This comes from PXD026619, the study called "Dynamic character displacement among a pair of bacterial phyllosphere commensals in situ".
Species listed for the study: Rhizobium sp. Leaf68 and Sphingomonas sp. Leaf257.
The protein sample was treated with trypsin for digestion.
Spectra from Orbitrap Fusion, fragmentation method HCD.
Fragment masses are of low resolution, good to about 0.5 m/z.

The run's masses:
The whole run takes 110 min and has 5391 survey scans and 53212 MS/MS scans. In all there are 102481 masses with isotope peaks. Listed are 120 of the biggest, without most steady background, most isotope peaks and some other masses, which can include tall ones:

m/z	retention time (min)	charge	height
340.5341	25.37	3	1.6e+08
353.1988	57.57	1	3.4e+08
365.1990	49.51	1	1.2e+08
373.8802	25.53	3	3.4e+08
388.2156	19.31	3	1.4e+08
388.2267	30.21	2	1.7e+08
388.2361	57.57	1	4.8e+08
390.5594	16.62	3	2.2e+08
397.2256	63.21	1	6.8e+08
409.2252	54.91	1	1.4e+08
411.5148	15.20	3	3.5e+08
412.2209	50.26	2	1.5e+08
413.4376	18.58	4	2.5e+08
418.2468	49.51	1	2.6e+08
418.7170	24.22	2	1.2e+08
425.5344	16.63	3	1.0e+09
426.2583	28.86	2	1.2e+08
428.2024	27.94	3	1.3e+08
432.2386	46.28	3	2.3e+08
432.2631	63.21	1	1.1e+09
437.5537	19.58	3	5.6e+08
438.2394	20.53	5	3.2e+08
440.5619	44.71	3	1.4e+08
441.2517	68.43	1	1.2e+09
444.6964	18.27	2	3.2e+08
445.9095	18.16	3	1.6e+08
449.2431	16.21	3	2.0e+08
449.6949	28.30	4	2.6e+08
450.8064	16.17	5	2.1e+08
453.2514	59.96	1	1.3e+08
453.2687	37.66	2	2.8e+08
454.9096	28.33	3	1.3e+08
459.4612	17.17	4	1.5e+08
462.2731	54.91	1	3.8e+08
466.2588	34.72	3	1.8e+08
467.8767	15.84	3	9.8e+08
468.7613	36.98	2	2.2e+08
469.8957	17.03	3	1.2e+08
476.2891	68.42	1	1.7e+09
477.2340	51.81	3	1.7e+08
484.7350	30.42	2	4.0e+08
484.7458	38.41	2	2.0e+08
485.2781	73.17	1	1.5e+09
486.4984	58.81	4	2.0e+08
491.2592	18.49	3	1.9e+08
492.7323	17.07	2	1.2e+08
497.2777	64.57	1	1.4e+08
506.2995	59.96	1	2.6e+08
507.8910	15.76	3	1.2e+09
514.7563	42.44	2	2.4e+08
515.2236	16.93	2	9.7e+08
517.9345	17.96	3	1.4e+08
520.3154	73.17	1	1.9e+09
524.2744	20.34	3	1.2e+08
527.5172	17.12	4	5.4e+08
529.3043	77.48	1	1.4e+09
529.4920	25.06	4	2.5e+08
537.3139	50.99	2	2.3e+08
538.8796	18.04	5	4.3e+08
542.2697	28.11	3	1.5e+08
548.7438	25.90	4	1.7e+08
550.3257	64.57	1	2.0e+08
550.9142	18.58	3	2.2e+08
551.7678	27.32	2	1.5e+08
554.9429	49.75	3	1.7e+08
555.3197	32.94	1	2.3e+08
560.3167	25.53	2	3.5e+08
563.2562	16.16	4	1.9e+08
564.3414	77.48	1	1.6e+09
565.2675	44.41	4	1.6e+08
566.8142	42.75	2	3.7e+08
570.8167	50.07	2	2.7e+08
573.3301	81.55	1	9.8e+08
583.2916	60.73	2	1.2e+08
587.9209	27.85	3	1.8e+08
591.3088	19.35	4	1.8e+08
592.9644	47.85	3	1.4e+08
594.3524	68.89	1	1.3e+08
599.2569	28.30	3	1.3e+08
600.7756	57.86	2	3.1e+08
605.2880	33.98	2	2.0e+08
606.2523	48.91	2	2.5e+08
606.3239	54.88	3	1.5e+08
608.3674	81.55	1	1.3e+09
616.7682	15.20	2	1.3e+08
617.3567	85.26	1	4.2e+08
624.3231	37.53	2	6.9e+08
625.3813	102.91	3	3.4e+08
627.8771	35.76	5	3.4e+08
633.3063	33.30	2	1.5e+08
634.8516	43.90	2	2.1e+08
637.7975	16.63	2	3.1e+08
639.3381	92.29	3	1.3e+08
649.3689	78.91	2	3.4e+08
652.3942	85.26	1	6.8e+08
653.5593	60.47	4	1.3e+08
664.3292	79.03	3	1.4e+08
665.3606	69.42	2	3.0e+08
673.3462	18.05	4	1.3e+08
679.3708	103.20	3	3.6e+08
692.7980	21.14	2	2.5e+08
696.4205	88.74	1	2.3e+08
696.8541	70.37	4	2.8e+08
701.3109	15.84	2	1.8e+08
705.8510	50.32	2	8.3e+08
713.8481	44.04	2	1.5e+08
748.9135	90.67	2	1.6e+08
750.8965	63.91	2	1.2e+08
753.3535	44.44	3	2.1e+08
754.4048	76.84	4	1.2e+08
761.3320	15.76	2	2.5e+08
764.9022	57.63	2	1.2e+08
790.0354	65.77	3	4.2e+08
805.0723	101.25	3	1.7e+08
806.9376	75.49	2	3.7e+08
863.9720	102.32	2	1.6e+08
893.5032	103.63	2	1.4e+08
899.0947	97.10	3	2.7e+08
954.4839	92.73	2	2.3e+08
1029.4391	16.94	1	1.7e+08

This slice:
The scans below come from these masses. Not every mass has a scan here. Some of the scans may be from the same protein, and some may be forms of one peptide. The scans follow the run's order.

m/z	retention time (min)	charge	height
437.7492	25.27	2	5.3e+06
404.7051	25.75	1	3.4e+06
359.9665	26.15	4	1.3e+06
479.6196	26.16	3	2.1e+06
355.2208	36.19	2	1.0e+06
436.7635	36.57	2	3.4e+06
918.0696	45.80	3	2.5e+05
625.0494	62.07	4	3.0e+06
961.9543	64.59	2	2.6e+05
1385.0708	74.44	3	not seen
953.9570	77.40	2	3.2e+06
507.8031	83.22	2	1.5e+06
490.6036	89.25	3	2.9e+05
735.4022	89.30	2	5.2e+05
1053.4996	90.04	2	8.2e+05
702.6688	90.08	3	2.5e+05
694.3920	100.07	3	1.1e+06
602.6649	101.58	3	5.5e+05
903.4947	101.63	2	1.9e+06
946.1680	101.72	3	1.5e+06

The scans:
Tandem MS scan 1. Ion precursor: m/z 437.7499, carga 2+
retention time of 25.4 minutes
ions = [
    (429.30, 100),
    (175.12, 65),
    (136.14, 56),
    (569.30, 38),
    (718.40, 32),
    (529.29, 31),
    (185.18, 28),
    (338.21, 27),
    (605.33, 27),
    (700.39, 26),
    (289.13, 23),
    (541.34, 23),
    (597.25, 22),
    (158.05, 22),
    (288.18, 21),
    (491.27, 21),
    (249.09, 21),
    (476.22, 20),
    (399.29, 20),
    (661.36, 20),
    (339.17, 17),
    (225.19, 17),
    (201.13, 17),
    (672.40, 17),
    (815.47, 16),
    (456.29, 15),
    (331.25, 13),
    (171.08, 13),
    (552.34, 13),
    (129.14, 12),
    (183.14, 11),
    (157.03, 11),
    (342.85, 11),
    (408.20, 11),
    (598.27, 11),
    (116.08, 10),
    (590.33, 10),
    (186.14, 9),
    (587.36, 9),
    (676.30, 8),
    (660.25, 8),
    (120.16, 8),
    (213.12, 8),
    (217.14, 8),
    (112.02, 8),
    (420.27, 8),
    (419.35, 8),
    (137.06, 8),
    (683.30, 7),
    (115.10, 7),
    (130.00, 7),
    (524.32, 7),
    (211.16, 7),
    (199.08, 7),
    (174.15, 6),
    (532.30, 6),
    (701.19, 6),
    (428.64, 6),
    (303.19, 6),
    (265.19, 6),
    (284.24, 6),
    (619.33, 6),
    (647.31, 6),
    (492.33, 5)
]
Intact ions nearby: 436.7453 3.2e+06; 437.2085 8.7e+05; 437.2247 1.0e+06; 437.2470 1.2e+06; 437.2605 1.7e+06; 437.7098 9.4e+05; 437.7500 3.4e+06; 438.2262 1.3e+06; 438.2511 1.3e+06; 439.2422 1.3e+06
Annotation: 175.12 is y1; 419.35 is y3; 476.22 is y4; 605.33 is y5; 303.19 is y5++; 718.40 is y6; 399.29 is b3; 456.29 is b4; 569.30 is b5; 700.39 is b6; 157.03 is y1-H2O; 158.05 is y1-NH3; 288.18 is y2-H2O; 289.13 is y2-NH3; 552.34 is b5-NH3; 683.30 is b6-NH3; 129.14 is a1; 541.34 is a5; 672.40 is a6; 701.19 is b6 isotope
ID: RIEGIMR [almost certain]

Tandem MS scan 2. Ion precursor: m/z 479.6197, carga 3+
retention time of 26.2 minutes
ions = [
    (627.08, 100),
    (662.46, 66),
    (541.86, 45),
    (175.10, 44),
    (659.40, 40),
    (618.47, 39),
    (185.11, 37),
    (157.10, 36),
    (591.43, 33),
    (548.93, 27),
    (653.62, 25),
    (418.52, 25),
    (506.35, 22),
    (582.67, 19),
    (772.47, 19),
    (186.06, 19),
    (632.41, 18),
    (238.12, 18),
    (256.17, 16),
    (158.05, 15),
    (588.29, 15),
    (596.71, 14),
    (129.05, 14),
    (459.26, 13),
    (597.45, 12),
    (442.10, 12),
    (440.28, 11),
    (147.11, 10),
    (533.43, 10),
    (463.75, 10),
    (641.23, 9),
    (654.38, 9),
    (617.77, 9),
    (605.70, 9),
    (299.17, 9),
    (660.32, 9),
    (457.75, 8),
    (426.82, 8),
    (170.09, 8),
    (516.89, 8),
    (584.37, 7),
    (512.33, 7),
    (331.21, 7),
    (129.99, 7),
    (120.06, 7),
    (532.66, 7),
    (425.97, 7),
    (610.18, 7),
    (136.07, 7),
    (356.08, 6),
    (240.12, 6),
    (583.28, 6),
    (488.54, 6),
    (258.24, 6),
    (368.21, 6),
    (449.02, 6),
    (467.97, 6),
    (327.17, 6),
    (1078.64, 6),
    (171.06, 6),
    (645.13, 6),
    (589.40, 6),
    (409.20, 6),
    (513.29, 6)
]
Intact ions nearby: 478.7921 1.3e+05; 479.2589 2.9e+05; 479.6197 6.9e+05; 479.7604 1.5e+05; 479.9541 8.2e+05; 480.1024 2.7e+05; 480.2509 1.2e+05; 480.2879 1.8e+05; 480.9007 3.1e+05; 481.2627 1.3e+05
Annotation: 175.10 is y1; 331.21 is y2; 258.24 is y4++; 457.75 is y7++; 506.35 is y8++; 541.86 is y9++; 591.43 is y10++; 627.08 is y11++; 418.52 is y11+++; 662.46 is y12++; 442.10 is y12+++; 185.11 is b2; 256.17 is b3; 238.12 is b3-H2O; 157.10 is a2 or y1-H2O
ID: LAAVAPNREALRR [almost certain]

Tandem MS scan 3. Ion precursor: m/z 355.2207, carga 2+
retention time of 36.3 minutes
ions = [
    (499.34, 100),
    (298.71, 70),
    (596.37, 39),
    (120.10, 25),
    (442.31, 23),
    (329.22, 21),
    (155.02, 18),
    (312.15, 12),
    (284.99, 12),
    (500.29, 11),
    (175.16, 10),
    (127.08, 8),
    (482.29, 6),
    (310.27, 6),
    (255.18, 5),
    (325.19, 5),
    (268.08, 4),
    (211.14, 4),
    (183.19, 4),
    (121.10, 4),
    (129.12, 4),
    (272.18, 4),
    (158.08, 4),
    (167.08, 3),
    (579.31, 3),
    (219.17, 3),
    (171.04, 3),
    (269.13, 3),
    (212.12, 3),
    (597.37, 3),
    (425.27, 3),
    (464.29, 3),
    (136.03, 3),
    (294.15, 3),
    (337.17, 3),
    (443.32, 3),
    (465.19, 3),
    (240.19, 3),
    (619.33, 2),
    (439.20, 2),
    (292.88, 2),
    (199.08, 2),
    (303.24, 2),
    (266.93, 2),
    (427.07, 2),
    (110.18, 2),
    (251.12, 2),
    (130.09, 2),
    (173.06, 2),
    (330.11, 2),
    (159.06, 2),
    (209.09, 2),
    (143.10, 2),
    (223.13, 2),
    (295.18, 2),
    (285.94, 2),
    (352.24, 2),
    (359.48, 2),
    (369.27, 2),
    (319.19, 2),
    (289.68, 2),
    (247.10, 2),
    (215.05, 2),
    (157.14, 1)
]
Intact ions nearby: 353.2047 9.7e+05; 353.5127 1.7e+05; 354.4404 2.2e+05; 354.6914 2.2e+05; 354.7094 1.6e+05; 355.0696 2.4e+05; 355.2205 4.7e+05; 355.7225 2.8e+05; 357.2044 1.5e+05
Annotation: 175.16 is y1; 272.18 is y2; 329.22 is y3; 442.31 is y4; 499.34 is y5; 596.37 is y6; 298.71 is y6++; 211.14 is b2; 158.08 is y1-NH3; 255.18 is y2-NH3; 312.15 is y3-NH3; 425.27 is y4-NH3; 482.29 is y5-NH3; 579.31 is y6-NH3; 183.19 is a2; 240.19 is a3; 443.32 is y4 isotope; 500.29 is y5 isotope; 597.37 is y6 isotope
ID: IPGLGPR [more likely than not]; LPGLGPR [less likely]

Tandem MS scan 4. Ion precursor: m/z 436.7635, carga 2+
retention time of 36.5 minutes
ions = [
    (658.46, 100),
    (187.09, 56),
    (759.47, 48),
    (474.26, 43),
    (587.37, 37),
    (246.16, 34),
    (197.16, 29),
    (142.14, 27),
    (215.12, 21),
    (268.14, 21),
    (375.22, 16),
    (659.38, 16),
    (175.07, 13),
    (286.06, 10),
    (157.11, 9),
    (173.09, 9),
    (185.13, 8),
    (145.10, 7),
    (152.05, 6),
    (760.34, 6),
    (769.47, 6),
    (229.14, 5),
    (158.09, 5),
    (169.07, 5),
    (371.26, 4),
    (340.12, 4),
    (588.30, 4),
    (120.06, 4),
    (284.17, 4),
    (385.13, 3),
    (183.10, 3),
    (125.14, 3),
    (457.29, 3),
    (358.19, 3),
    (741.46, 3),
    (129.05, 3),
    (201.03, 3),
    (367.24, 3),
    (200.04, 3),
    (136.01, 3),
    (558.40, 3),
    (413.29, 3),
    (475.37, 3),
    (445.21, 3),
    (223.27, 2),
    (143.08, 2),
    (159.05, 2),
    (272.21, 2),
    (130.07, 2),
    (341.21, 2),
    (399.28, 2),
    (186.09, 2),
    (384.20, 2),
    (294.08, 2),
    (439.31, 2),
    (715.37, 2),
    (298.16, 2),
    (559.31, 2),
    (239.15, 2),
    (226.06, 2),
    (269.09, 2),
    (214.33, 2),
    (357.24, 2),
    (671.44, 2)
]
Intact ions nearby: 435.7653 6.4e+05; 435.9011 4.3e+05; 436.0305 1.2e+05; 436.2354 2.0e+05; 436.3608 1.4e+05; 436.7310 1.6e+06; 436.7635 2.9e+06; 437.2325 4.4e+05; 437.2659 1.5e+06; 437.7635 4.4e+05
Annotation: 175.07 is y1; 246.16 is y2; 375.22 is y3; 474.26 is y4; 587.37 is y5; 658.46 is y6; 759.47 is y7; 215.12 is b2; 286.06 is b3; 399.28 is b4; 157.11 is y1-H2O; 358.19 is y3-NH3; 457.29 is y4-NH3; 741.46 is y7-H2O; 197.16 is b2-H2O; 268.14 is b3-H2O; 187.09 is a2; 475.37 is y4 isotope; 588.30 is y5 isotope; 659.38 is y6 isotope; 760.34 is y7 isotope
ID: ITALVEAR [almost certain]

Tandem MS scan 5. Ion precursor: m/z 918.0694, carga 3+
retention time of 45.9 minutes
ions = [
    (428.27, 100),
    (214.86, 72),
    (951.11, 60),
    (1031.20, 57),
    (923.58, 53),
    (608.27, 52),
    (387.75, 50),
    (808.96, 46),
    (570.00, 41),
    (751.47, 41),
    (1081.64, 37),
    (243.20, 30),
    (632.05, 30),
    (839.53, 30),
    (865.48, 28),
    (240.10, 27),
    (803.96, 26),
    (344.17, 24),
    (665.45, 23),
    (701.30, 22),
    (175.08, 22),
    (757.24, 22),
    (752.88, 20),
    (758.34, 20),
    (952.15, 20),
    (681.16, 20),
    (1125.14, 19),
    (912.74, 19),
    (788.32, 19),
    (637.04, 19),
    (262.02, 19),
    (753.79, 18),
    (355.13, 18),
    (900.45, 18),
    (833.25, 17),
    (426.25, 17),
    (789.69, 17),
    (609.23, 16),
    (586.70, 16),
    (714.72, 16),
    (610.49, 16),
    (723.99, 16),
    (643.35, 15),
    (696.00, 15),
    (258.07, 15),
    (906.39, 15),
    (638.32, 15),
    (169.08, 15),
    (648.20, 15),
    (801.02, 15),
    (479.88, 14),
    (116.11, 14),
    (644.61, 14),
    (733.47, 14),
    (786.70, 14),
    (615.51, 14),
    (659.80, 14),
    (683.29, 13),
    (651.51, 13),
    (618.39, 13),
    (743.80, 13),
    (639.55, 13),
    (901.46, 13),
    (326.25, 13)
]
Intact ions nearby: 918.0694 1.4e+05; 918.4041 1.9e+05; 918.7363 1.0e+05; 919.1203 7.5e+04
Annotation: 175.08 is y1; 428.27 is y3; 214.86 is y3++; 387.75 is y6++; 479.88 is y8++; 608.27 is y10++; 665.45 is y11++; 701.30 is y12++; 751.47 is y13++; 808.96 is y14++; 865.48 is y15++; 615.51 is y16+++; 951.11 is y17++; 1031.20 is y18++; 1081.64 is y19++; 1125.14 is y20++; 803.96 is y21+++; 243.20 is b2; 344.17 is b3; 757.24 is y6-NH3; 326.25 is b3-H2O
ID: LETC(+57.02)STC(+57.02)GNIDTANPC(+57.02)AIC(+57.02)ADPRR [almost certain]

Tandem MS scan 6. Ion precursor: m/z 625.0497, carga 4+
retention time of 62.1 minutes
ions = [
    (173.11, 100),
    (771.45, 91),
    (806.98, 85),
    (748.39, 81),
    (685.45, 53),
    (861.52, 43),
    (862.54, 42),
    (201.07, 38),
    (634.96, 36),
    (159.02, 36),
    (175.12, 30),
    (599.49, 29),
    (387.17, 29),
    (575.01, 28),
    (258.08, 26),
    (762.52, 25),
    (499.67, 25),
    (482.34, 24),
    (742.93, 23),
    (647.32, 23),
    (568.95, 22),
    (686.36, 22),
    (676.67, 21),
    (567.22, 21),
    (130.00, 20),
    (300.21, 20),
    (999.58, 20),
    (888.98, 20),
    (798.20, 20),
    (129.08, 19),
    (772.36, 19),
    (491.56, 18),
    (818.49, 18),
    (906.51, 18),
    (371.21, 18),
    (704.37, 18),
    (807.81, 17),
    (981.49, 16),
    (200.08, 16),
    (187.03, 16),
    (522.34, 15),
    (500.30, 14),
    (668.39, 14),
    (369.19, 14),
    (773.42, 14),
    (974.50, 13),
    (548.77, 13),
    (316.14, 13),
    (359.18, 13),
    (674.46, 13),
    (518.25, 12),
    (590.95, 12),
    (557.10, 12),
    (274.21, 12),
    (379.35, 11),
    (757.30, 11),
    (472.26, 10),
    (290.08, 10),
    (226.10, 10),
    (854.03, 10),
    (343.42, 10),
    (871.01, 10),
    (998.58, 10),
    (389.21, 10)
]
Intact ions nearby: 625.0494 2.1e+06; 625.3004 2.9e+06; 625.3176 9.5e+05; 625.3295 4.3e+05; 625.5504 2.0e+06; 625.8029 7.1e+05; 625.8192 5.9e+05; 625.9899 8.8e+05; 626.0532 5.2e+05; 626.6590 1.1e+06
Annotation: 175.12 is y1; 567.22 is y4; 704.37 is y5; 818.49 is y6; 981.49 is y7; 548.77 is y8++; 599.49 is y9++; 634.96 is y10++; 685.45 is y11++; 742.93 is y12++; 771.45 is y13++; 806.98 is y14++; 871.01 is y15++; 906.51 is y16++; 999.58 is y17++; 201.07 is b2; 316.14 is b3; 387.17 is b4; 500.30 is b5; 757.30 is b7; 369.19 is b4-H2O; 173.11 is a2; 359.18 is a4; 472.26 is a5; 159.02 is Imm-W
ID: TVDAIWAQAGDTATDYNHYTKR [almost certain]

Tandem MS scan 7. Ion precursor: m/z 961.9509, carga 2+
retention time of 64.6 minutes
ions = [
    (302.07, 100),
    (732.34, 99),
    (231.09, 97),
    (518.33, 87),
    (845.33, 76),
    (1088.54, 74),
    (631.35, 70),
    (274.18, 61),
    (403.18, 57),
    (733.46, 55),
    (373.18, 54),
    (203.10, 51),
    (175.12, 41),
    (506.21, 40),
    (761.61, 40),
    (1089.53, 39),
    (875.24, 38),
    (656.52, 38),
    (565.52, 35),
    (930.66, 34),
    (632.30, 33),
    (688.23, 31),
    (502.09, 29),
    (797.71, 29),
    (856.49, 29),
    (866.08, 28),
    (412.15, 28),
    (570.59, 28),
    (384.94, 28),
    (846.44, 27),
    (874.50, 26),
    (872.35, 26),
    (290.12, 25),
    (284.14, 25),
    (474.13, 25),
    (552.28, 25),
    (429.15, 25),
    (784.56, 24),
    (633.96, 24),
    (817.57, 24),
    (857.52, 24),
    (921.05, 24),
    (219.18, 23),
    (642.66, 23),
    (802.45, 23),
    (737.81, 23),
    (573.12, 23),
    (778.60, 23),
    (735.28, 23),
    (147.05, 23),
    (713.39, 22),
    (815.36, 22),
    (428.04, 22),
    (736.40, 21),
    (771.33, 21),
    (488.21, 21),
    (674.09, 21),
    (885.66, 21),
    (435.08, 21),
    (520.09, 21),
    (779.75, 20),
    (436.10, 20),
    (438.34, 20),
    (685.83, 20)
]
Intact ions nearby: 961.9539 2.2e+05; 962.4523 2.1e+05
Annotation: 175.12 is y1; 403.18 is y3; 518.33 is y4; 631.35 is y5; 732.34 is y6; 845.33 is y7; 1088.54 is y9; 231.09 is b2; 302.07 is b3; 373.18 is b4; 520.09 is b5; 284.14 is b3-H2O; 502.09 is b5-H2O; 203.10 is a2; 274.18 is y2 or a3; 632.30 is y5 isotope; 733.46 is y6 isotope; 846.44 is y7 isotope; 1089.53 is y9 isotope
ID: TEAAM(+15.99)TDVQDLTLDEVR [almost certain]

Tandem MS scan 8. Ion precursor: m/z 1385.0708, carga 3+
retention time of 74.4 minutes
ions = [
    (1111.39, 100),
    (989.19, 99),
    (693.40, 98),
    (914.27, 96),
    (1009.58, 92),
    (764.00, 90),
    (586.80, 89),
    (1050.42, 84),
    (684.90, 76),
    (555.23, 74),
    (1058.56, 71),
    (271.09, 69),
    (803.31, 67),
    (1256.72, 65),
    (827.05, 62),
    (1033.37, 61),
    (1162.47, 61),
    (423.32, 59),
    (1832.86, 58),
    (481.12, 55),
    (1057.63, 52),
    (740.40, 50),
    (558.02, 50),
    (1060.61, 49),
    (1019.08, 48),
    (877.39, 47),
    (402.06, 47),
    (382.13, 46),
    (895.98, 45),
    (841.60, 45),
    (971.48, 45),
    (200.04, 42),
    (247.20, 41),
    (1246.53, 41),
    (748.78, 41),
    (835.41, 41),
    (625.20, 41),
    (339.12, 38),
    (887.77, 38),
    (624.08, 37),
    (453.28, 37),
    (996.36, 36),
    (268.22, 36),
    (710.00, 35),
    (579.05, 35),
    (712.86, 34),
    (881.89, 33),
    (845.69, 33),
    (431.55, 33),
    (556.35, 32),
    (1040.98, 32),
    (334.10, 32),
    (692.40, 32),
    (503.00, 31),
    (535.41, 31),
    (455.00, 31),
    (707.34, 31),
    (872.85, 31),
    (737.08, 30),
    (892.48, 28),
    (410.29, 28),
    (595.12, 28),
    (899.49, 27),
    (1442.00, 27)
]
Annotation: none made
ID: unknown

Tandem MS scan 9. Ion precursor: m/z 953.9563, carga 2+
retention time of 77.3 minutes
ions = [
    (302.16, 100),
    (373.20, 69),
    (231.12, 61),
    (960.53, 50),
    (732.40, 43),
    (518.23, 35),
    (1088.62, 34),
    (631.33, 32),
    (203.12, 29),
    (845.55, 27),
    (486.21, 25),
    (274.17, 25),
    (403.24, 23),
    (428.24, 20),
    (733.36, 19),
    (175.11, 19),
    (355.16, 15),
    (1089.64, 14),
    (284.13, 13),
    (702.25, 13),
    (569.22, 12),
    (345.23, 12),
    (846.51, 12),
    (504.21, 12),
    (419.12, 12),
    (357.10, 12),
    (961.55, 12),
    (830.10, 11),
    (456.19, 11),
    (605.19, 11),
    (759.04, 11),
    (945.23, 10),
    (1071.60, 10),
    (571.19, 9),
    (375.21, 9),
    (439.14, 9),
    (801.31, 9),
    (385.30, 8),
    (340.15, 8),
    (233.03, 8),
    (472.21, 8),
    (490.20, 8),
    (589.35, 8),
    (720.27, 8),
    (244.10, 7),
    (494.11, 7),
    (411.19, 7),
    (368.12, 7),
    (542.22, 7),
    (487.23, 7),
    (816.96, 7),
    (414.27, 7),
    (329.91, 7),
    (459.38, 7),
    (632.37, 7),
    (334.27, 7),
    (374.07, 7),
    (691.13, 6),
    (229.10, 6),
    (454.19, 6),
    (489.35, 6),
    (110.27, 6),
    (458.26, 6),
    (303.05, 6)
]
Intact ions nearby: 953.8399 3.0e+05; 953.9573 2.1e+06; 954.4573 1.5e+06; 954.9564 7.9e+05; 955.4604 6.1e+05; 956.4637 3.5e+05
Relative to scan 7, this peptide measures about 15.99 Da lighter. Recurring here: that scan's b4, y1, y3, y4, y5, y6, y7 and y9. Moved by the same mass: that scan's b5 to 504.21.
Annotation: 175.11 is y1; 403.24 is y3; 518.23 is y4; 631.33 is y5; 732.40 is y6; 845.55 is y7; 960.53 is y8; 1088.62 is y9; 231.12 is b2; 302.16 is b3; 373.20 is b4; 504.21 is b5; 605.19 is b6; 720.27 is b7; 385.30 is y3-H2O; 1071.60 is y9-NH3; 759.04 is y13-H2O++; 830.10 is y15-H2O++; 284.13 is b3-H2O; 355.16 is b4-H2O; 486.21 is b5-H2O; 702.25 is b7-H2O; 801.31 is b8-H2O; 203.12 is a2; 345.23 is a4; 274.17 is y2 or a3; 945.23 is p-H2O++; 374.07 is b4 isotope; 632.37 is y5 isotope; 733.36 is y6 isotope; 846.51 is y7 isotope; 961.55 is y8 isotope; 1089.64 is y9 isotope
ID: TEAAMTDVQDLTLDEVR [almost certain]

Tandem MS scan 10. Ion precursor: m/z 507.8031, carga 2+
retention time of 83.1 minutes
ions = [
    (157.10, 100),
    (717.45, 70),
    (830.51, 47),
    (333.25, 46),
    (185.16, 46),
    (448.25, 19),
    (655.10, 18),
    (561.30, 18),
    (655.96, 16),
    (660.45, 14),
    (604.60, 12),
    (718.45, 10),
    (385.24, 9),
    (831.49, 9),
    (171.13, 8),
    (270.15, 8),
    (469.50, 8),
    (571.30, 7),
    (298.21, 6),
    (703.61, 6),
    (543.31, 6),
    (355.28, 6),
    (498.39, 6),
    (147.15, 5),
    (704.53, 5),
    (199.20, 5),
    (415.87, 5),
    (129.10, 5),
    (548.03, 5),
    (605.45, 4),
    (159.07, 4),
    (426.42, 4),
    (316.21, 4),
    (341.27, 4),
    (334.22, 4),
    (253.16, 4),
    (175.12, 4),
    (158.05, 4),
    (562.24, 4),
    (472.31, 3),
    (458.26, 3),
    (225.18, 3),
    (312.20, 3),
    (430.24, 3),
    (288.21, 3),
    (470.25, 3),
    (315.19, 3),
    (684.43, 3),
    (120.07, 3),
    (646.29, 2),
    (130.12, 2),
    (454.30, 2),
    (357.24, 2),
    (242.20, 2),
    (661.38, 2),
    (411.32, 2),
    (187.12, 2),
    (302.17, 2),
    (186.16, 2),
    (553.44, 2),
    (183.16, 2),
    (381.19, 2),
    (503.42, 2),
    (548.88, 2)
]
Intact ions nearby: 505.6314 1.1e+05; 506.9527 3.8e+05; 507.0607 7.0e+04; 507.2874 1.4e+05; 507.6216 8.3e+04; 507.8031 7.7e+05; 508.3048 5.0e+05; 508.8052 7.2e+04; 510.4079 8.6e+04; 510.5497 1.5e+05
Annotation: 147.15 is y1; 333.25 is y2; 448.25 is y3; 561.30 is y4; 660.45 is y5; 717.45 is y6; 830.51 is y7; 472.31 is y8++; 185.16 is b2; 298.21 is b3; 355.28 is b4; 454.30 is b5; 129.10 is y1-H2O; 315.19 is y2-H2O; 316.21 is y2-NH3; 430.24 is y3-H2O; 543.31 is y4-H2O; 157.10 is a2; 159.07 is Imm-W; 562.24 is y4 isotope; 661.38 is y5 isotope; 718.45 is y6 isotope; 831.49 is y7 isotope
ID: AIIGVIDWK [almost certain]

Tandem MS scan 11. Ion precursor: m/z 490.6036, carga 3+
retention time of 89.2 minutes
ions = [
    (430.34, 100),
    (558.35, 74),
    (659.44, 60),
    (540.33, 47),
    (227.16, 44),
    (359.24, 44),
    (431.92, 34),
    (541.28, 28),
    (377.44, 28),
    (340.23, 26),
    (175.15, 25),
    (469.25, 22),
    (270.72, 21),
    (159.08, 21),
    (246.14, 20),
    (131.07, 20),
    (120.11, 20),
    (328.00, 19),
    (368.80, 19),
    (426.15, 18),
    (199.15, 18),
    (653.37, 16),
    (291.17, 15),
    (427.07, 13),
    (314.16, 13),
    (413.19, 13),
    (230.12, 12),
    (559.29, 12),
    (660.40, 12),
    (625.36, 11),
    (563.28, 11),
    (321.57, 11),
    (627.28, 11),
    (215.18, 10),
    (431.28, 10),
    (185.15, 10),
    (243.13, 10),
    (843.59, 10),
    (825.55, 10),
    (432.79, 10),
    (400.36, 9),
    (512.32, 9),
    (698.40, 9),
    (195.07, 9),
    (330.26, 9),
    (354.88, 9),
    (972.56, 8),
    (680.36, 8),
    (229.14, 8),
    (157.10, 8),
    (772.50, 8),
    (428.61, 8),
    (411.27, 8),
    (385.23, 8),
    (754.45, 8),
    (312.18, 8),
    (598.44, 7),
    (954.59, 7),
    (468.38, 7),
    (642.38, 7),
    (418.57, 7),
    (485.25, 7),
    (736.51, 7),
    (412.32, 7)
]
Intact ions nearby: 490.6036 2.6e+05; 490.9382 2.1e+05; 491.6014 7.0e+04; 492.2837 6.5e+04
Annotation: 175.15 is y1; 246.14 is y2; 359.24 is y3; 430.34 is y4; 558.35 is y5; 659.44 is y6; 330.26 is y6++; 772.50 is y7; 843.59 is y8; 972.56 is y9; 159.08 is b2; 385.23 is b4; 627.28 is b6; 698.40 is b7; 157.10 is y1-H2O; 229.14 is y2-NH3; 540.33 is y5-H2O; 642.38 is y6-NH3; 754.45 is y7-H2O; 825.55 is y8-H2O; 954.59 is y9-H2O; 680.36 is b7-H2O; 131.07 is a2; 431.28 is y4 isotope; 559.29 is y5 isotope; 660.40 is y6 isotope
ID: ASPEIEALTQALAR [almost certain]

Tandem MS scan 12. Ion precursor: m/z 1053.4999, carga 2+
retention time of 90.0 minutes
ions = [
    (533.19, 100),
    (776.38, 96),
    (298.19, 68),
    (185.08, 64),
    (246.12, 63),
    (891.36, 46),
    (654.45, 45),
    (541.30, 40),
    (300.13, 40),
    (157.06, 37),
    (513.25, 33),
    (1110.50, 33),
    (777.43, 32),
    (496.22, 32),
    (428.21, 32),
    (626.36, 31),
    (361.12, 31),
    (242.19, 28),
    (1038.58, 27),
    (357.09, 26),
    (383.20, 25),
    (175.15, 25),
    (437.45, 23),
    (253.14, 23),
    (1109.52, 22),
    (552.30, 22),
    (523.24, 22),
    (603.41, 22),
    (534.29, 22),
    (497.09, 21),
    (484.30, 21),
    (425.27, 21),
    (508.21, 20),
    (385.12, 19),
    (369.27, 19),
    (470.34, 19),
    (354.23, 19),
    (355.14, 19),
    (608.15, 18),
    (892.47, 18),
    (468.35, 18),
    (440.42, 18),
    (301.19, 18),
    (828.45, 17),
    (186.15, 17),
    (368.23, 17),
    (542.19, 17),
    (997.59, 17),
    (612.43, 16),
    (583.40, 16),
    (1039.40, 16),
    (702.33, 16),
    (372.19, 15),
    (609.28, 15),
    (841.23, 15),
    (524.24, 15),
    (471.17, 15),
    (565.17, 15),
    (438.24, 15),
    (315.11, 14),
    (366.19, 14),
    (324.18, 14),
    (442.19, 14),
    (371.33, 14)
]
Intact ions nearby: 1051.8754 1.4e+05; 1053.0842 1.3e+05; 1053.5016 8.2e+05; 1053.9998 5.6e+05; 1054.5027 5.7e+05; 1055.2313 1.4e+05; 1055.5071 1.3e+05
Annotation: 175.15 is y1; 246.12 is y2; 361.12 is y3; 533.19 is y5; 776.38 is y7; 891.36 is y8; 1038.58 is y9; 1109.52 is y10; 185.08 is b2; 298.19 is b3; 369.27 is b4; 484.30 is b5; 541.30 is b6; 654.45 is b7; 997.59 is b11; 702.33 is y6-NH3; 523.24 is b6-H2O; 626.36 is a7; 157.06 is a2 or y1-H2O; 534.29 is y5 isotope; 542.19 is b6 isotope; 777.43 is y7 isotope; 892.47 is y8 isotope; 1039.40 is y9 isotope
ID: ALLADGIASNAAFDGWGDDAR [almost certain]

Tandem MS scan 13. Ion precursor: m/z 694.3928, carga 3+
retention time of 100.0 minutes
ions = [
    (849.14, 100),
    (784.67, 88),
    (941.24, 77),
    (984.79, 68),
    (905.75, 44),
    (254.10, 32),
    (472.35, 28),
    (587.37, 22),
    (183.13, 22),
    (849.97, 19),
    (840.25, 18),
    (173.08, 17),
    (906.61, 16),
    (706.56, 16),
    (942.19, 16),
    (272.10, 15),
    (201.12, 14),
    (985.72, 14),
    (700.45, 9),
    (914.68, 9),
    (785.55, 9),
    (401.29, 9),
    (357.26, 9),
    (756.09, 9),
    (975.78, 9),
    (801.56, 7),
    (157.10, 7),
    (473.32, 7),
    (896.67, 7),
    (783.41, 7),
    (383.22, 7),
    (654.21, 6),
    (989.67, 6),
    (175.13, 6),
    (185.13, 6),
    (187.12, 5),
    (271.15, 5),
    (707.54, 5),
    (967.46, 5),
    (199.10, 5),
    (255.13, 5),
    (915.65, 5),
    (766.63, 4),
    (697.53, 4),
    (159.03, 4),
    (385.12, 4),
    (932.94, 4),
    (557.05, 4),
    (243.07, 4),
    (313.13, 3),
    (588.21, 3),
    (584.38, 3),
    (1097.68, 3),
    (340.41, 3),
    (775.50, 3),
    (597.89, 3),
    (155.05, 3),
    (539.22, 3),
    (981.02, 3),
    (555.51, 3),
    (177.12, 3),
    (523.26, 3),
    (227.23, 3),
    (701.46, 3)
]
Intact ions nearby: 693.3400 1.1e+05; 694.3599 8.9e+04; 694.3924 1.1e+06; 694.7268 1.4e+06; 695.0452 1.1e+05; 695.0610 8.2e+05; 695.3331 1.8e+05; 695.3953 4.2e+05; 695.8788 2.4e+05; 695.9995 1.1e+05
Annotation: 401.29 is y3; 472.35 is y4; 587.37 is y5; 700.45 is y6; 801.56 is y7; 914.68 is y8; 706.56 is y12++; 756.09 is y13++; 784.67 is y14++; 849.14 is y15++; 905.75 is y16++; 941.24 is y17++; 984.79 is y18++; 201.12 is b2; 272.10 is b3; 385.12 is b4; 584.38 is b11++; 271.15 is y2-NH3; 783.41 is y7-H2O; 975.78 is y18-H2O++; 183.13 is b2-H2O; 254.10 is b3-H2O; 173.08 is a2; 357.26 is a4; 473.32 is y4 isotope; 588.21 is y5 isotope; 701.46 is y6 isotope; 915.65 is y8 isotope
ID: LSALEGVRPEDLTIDALVR(+14.02) [about even]; LSALEGVRPEDLTID(+14.02)ALVR [less likely]

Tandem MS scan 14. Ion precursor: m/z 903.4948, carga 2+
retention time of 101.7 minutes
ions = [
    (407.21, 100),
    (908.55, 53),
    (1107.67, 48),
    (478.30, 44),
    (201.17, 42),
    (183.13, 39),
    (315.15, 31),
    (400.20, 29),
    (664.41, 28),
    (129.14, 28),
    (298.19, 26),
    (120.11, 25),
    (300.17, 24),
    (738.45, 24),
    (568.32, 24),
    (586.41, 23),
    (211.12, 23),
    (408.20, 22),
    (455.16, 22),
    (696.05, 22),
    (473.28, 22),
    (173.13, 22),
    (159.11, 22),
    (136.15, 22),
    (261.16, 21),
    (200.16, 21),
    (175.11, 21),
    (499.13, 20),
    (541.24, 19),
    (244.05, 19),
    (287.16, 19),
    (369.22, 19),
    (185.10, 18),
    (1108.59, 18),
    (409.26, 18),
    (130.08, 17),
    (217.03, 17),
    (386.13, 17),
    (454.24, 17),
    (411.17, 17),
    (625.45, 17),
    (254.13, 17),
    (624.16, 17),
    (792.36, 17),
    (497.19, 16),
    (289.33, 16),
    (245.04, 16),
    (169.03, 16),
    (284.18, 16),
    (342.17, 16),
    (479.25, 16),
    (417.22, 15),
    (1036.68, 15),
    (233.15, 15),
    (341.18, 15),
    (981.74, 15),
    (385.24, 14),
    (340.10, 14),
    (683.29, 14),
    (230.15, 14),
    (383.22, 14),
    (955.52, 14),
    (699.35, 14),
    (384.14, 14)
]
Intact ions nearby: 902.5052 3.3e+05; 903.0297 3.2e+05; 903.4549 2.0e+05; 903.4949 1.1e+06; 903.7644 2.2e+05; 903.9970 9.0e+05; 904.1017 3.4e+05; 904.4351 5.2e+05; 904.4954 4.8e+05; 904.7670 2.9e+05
Annotation: 407.21 is y3; 478.30 is y4; 625.45 is y5; 738.45 is y6; 908.55 is y8; 1036.68 is y9; 1107.67 is y10; 201.17 is b2; 400.20 is b4; 586.41 is b6; 699.35 is b7; 955.52 is b10; 129.14 is y1-H2O; 183.13 is b2-H2O; 254.13 is b3-H2O; 383.22 is b4-NH3; 497.19 is b5-H2O; 568.32 is b6-H2O; 173.13 is a2; 120.11 is Imm-F; 136.15 is Imm-Y; 408.20 is y3 isotope; 479.25 is y4 isotope; 1108.59 is y10 isotope
ID: LSAQDAIAQGLLFAPYK [almost certain]

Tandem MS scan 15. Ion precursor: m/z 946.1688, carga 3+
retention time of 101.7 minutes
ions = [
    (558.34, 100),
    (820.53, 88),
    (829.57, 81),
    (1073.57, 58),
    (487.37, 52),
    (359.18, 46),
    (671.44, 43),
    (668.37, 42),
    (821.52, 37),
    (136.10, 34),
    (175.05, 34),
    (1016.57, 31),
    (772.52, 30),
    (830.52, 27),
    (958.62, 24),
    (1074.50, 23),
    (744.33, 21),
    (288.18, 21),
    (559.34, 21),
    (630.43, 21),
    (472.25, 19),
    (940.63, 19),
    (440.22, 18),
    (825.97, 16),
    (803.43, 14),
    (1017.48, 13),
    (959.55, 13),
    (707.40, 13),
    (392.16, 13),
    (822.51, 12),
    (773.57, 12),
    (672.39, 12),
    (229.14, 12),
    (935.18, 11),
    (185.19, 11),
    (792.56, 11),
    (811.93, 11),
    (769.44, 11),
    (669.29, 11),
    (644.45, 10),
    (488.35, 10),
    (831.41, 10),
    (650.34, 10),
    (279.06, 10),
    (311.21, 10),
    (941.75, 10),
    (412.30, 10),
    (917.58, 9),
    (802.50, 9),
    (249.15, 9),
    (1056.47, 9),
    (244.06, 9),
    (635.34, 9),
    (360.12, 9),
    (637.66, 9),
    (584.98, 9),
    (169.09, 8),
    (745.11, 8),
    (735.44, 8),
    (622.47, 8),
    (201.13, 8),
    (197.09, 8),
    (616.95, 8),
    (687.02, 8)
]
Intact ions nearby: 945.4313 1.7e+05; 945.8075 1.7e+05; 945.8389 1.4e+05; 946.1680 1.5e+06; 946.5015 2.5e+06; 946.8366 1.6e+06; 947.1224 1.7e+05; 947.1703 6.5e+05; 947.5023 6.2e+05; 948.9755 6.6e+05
Annotation: 175.05 is y1; 288.18 is y2; 359.18 is y3; 487.37 is y4; 558.34 is y5; 671.44 is y6; 772.52 is y7; 829.57 is y8; 958.62 is y9; 1073.57 is y10; 201.13 is b2; 650.34 is b6; 707.40 is b7; 820.53 is b8; 917.58 is b9; 1016.57 is b10; 630.43 is b13++; 687.02 is b14++; 744.33 is b15++; 825.97 is b16++; 311.21 is b3-H2O; 802.50 is b8-H2O; 803.43 is b8-NH3; 735.44 is b15-H2O++; 136.10 is Imm-Y; 360.12 is y3 isotope; 488.35 is y4 isotope; 559.34 is y5 isotope; 672.39 is y6 isotope; 773.57 is y7 isotope; 821.52 is b8 isotope; 830.52 is y8 isotope; 959.55 is y9 isotope; 1017.48 is b10 isotope; 1074.50 is y10 isotope
ID: VTQLAHGLPVGGELDYLDEGTLAQALR [almost certain]

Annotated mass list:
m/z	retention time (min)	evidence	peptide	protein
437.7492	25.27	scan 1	RIEGIMR	RpsU-divergently transcribed (A0A147IWN5)
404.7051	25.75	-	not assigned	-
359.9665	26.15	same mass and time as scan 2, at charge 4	LAAVAPNREALRR	a variant or close relative of RpsU-divergently transcribed (A0A147IWN5)
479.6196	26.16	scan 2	LAAVAPNREALRR	a variant or close relative of RpsU-divergently transcribed (A0A147IWN5)
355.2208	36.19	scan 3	IPGLGPR (I or L uncertain)	recR
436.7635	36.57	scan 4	ITALVEAR	RpsU-divergently transcribed (A0A147IWN5)
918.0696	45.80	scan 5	LETC(+57.02)STC(+57.02)GNIDTANPC(+57.02)AIC(+57.02)ADPRR	a variant or close relative of recR
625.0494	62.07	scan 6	TVDAIWAQAGDTATDYNHYTKR	RpsU-divergently transcribed (A0A147IWN5)
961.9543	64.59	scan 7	TEAAM(+15.99)TDVQDLTLDEVR	RpsU-divergently transcribed (A0A147IWN5)
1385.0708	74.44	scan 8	not assigned	-
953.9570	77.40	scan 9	TEAAMTDVQDLTLDEVR	RpsU-divergently transcribed (A0A147IWN5)
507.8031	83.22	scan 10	AIIGVIDWK	ggt
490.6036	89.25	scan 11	ASPEIEALTQALAR	recR
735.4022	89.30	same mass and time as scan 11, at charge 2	ASPEIEALTQALAR	recR
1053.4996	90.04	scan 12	ALLADGIASNAAFDGWGDDAR	RpsU-divergently transcribed (A0A147IWN5)
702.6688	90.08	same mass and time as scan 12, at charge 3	ALLADGIASNAAFDGWGDDAR	RpsU-divergently transcribed (A0A147IWN5)
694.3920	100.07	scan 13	LSALEGVRPEDLTIDALVR(+14.02) (only a guess)	recR, if the peptide is right
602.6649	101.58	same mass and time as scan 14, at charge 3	LSAQDAIAQGLLFAPYK	ggt
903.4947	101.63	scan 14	LSAQDAIAQGLLFAPYK	ggt
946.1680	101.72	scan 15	VTQLAHGLPVGGELDYLDEGTLAQALR	recR

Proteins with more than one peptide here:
- Scans 1, 2, 4, 6, 7, 9 and 12: 6 peptides of RpsU-divergently transcribed (SB4_08070, A0A147IWN5, Sphingomonas sanguinis) or of its close relatives.
- Scans 3, 5, 11 and 15: 4 peptides of Recombination protein RecR (recR, A0ABU5LLM6, Sphingomonas sanguinis) or of its close relatives. Scan 13 may belong here too.
- Scans 10 and 14: 2 peptides of Glutathione hydrolase proenzyme (ggt, A0A7Y7QXH9, Sphingomonas sanguinis). These scans cover residues 479-504 of its 581 residues.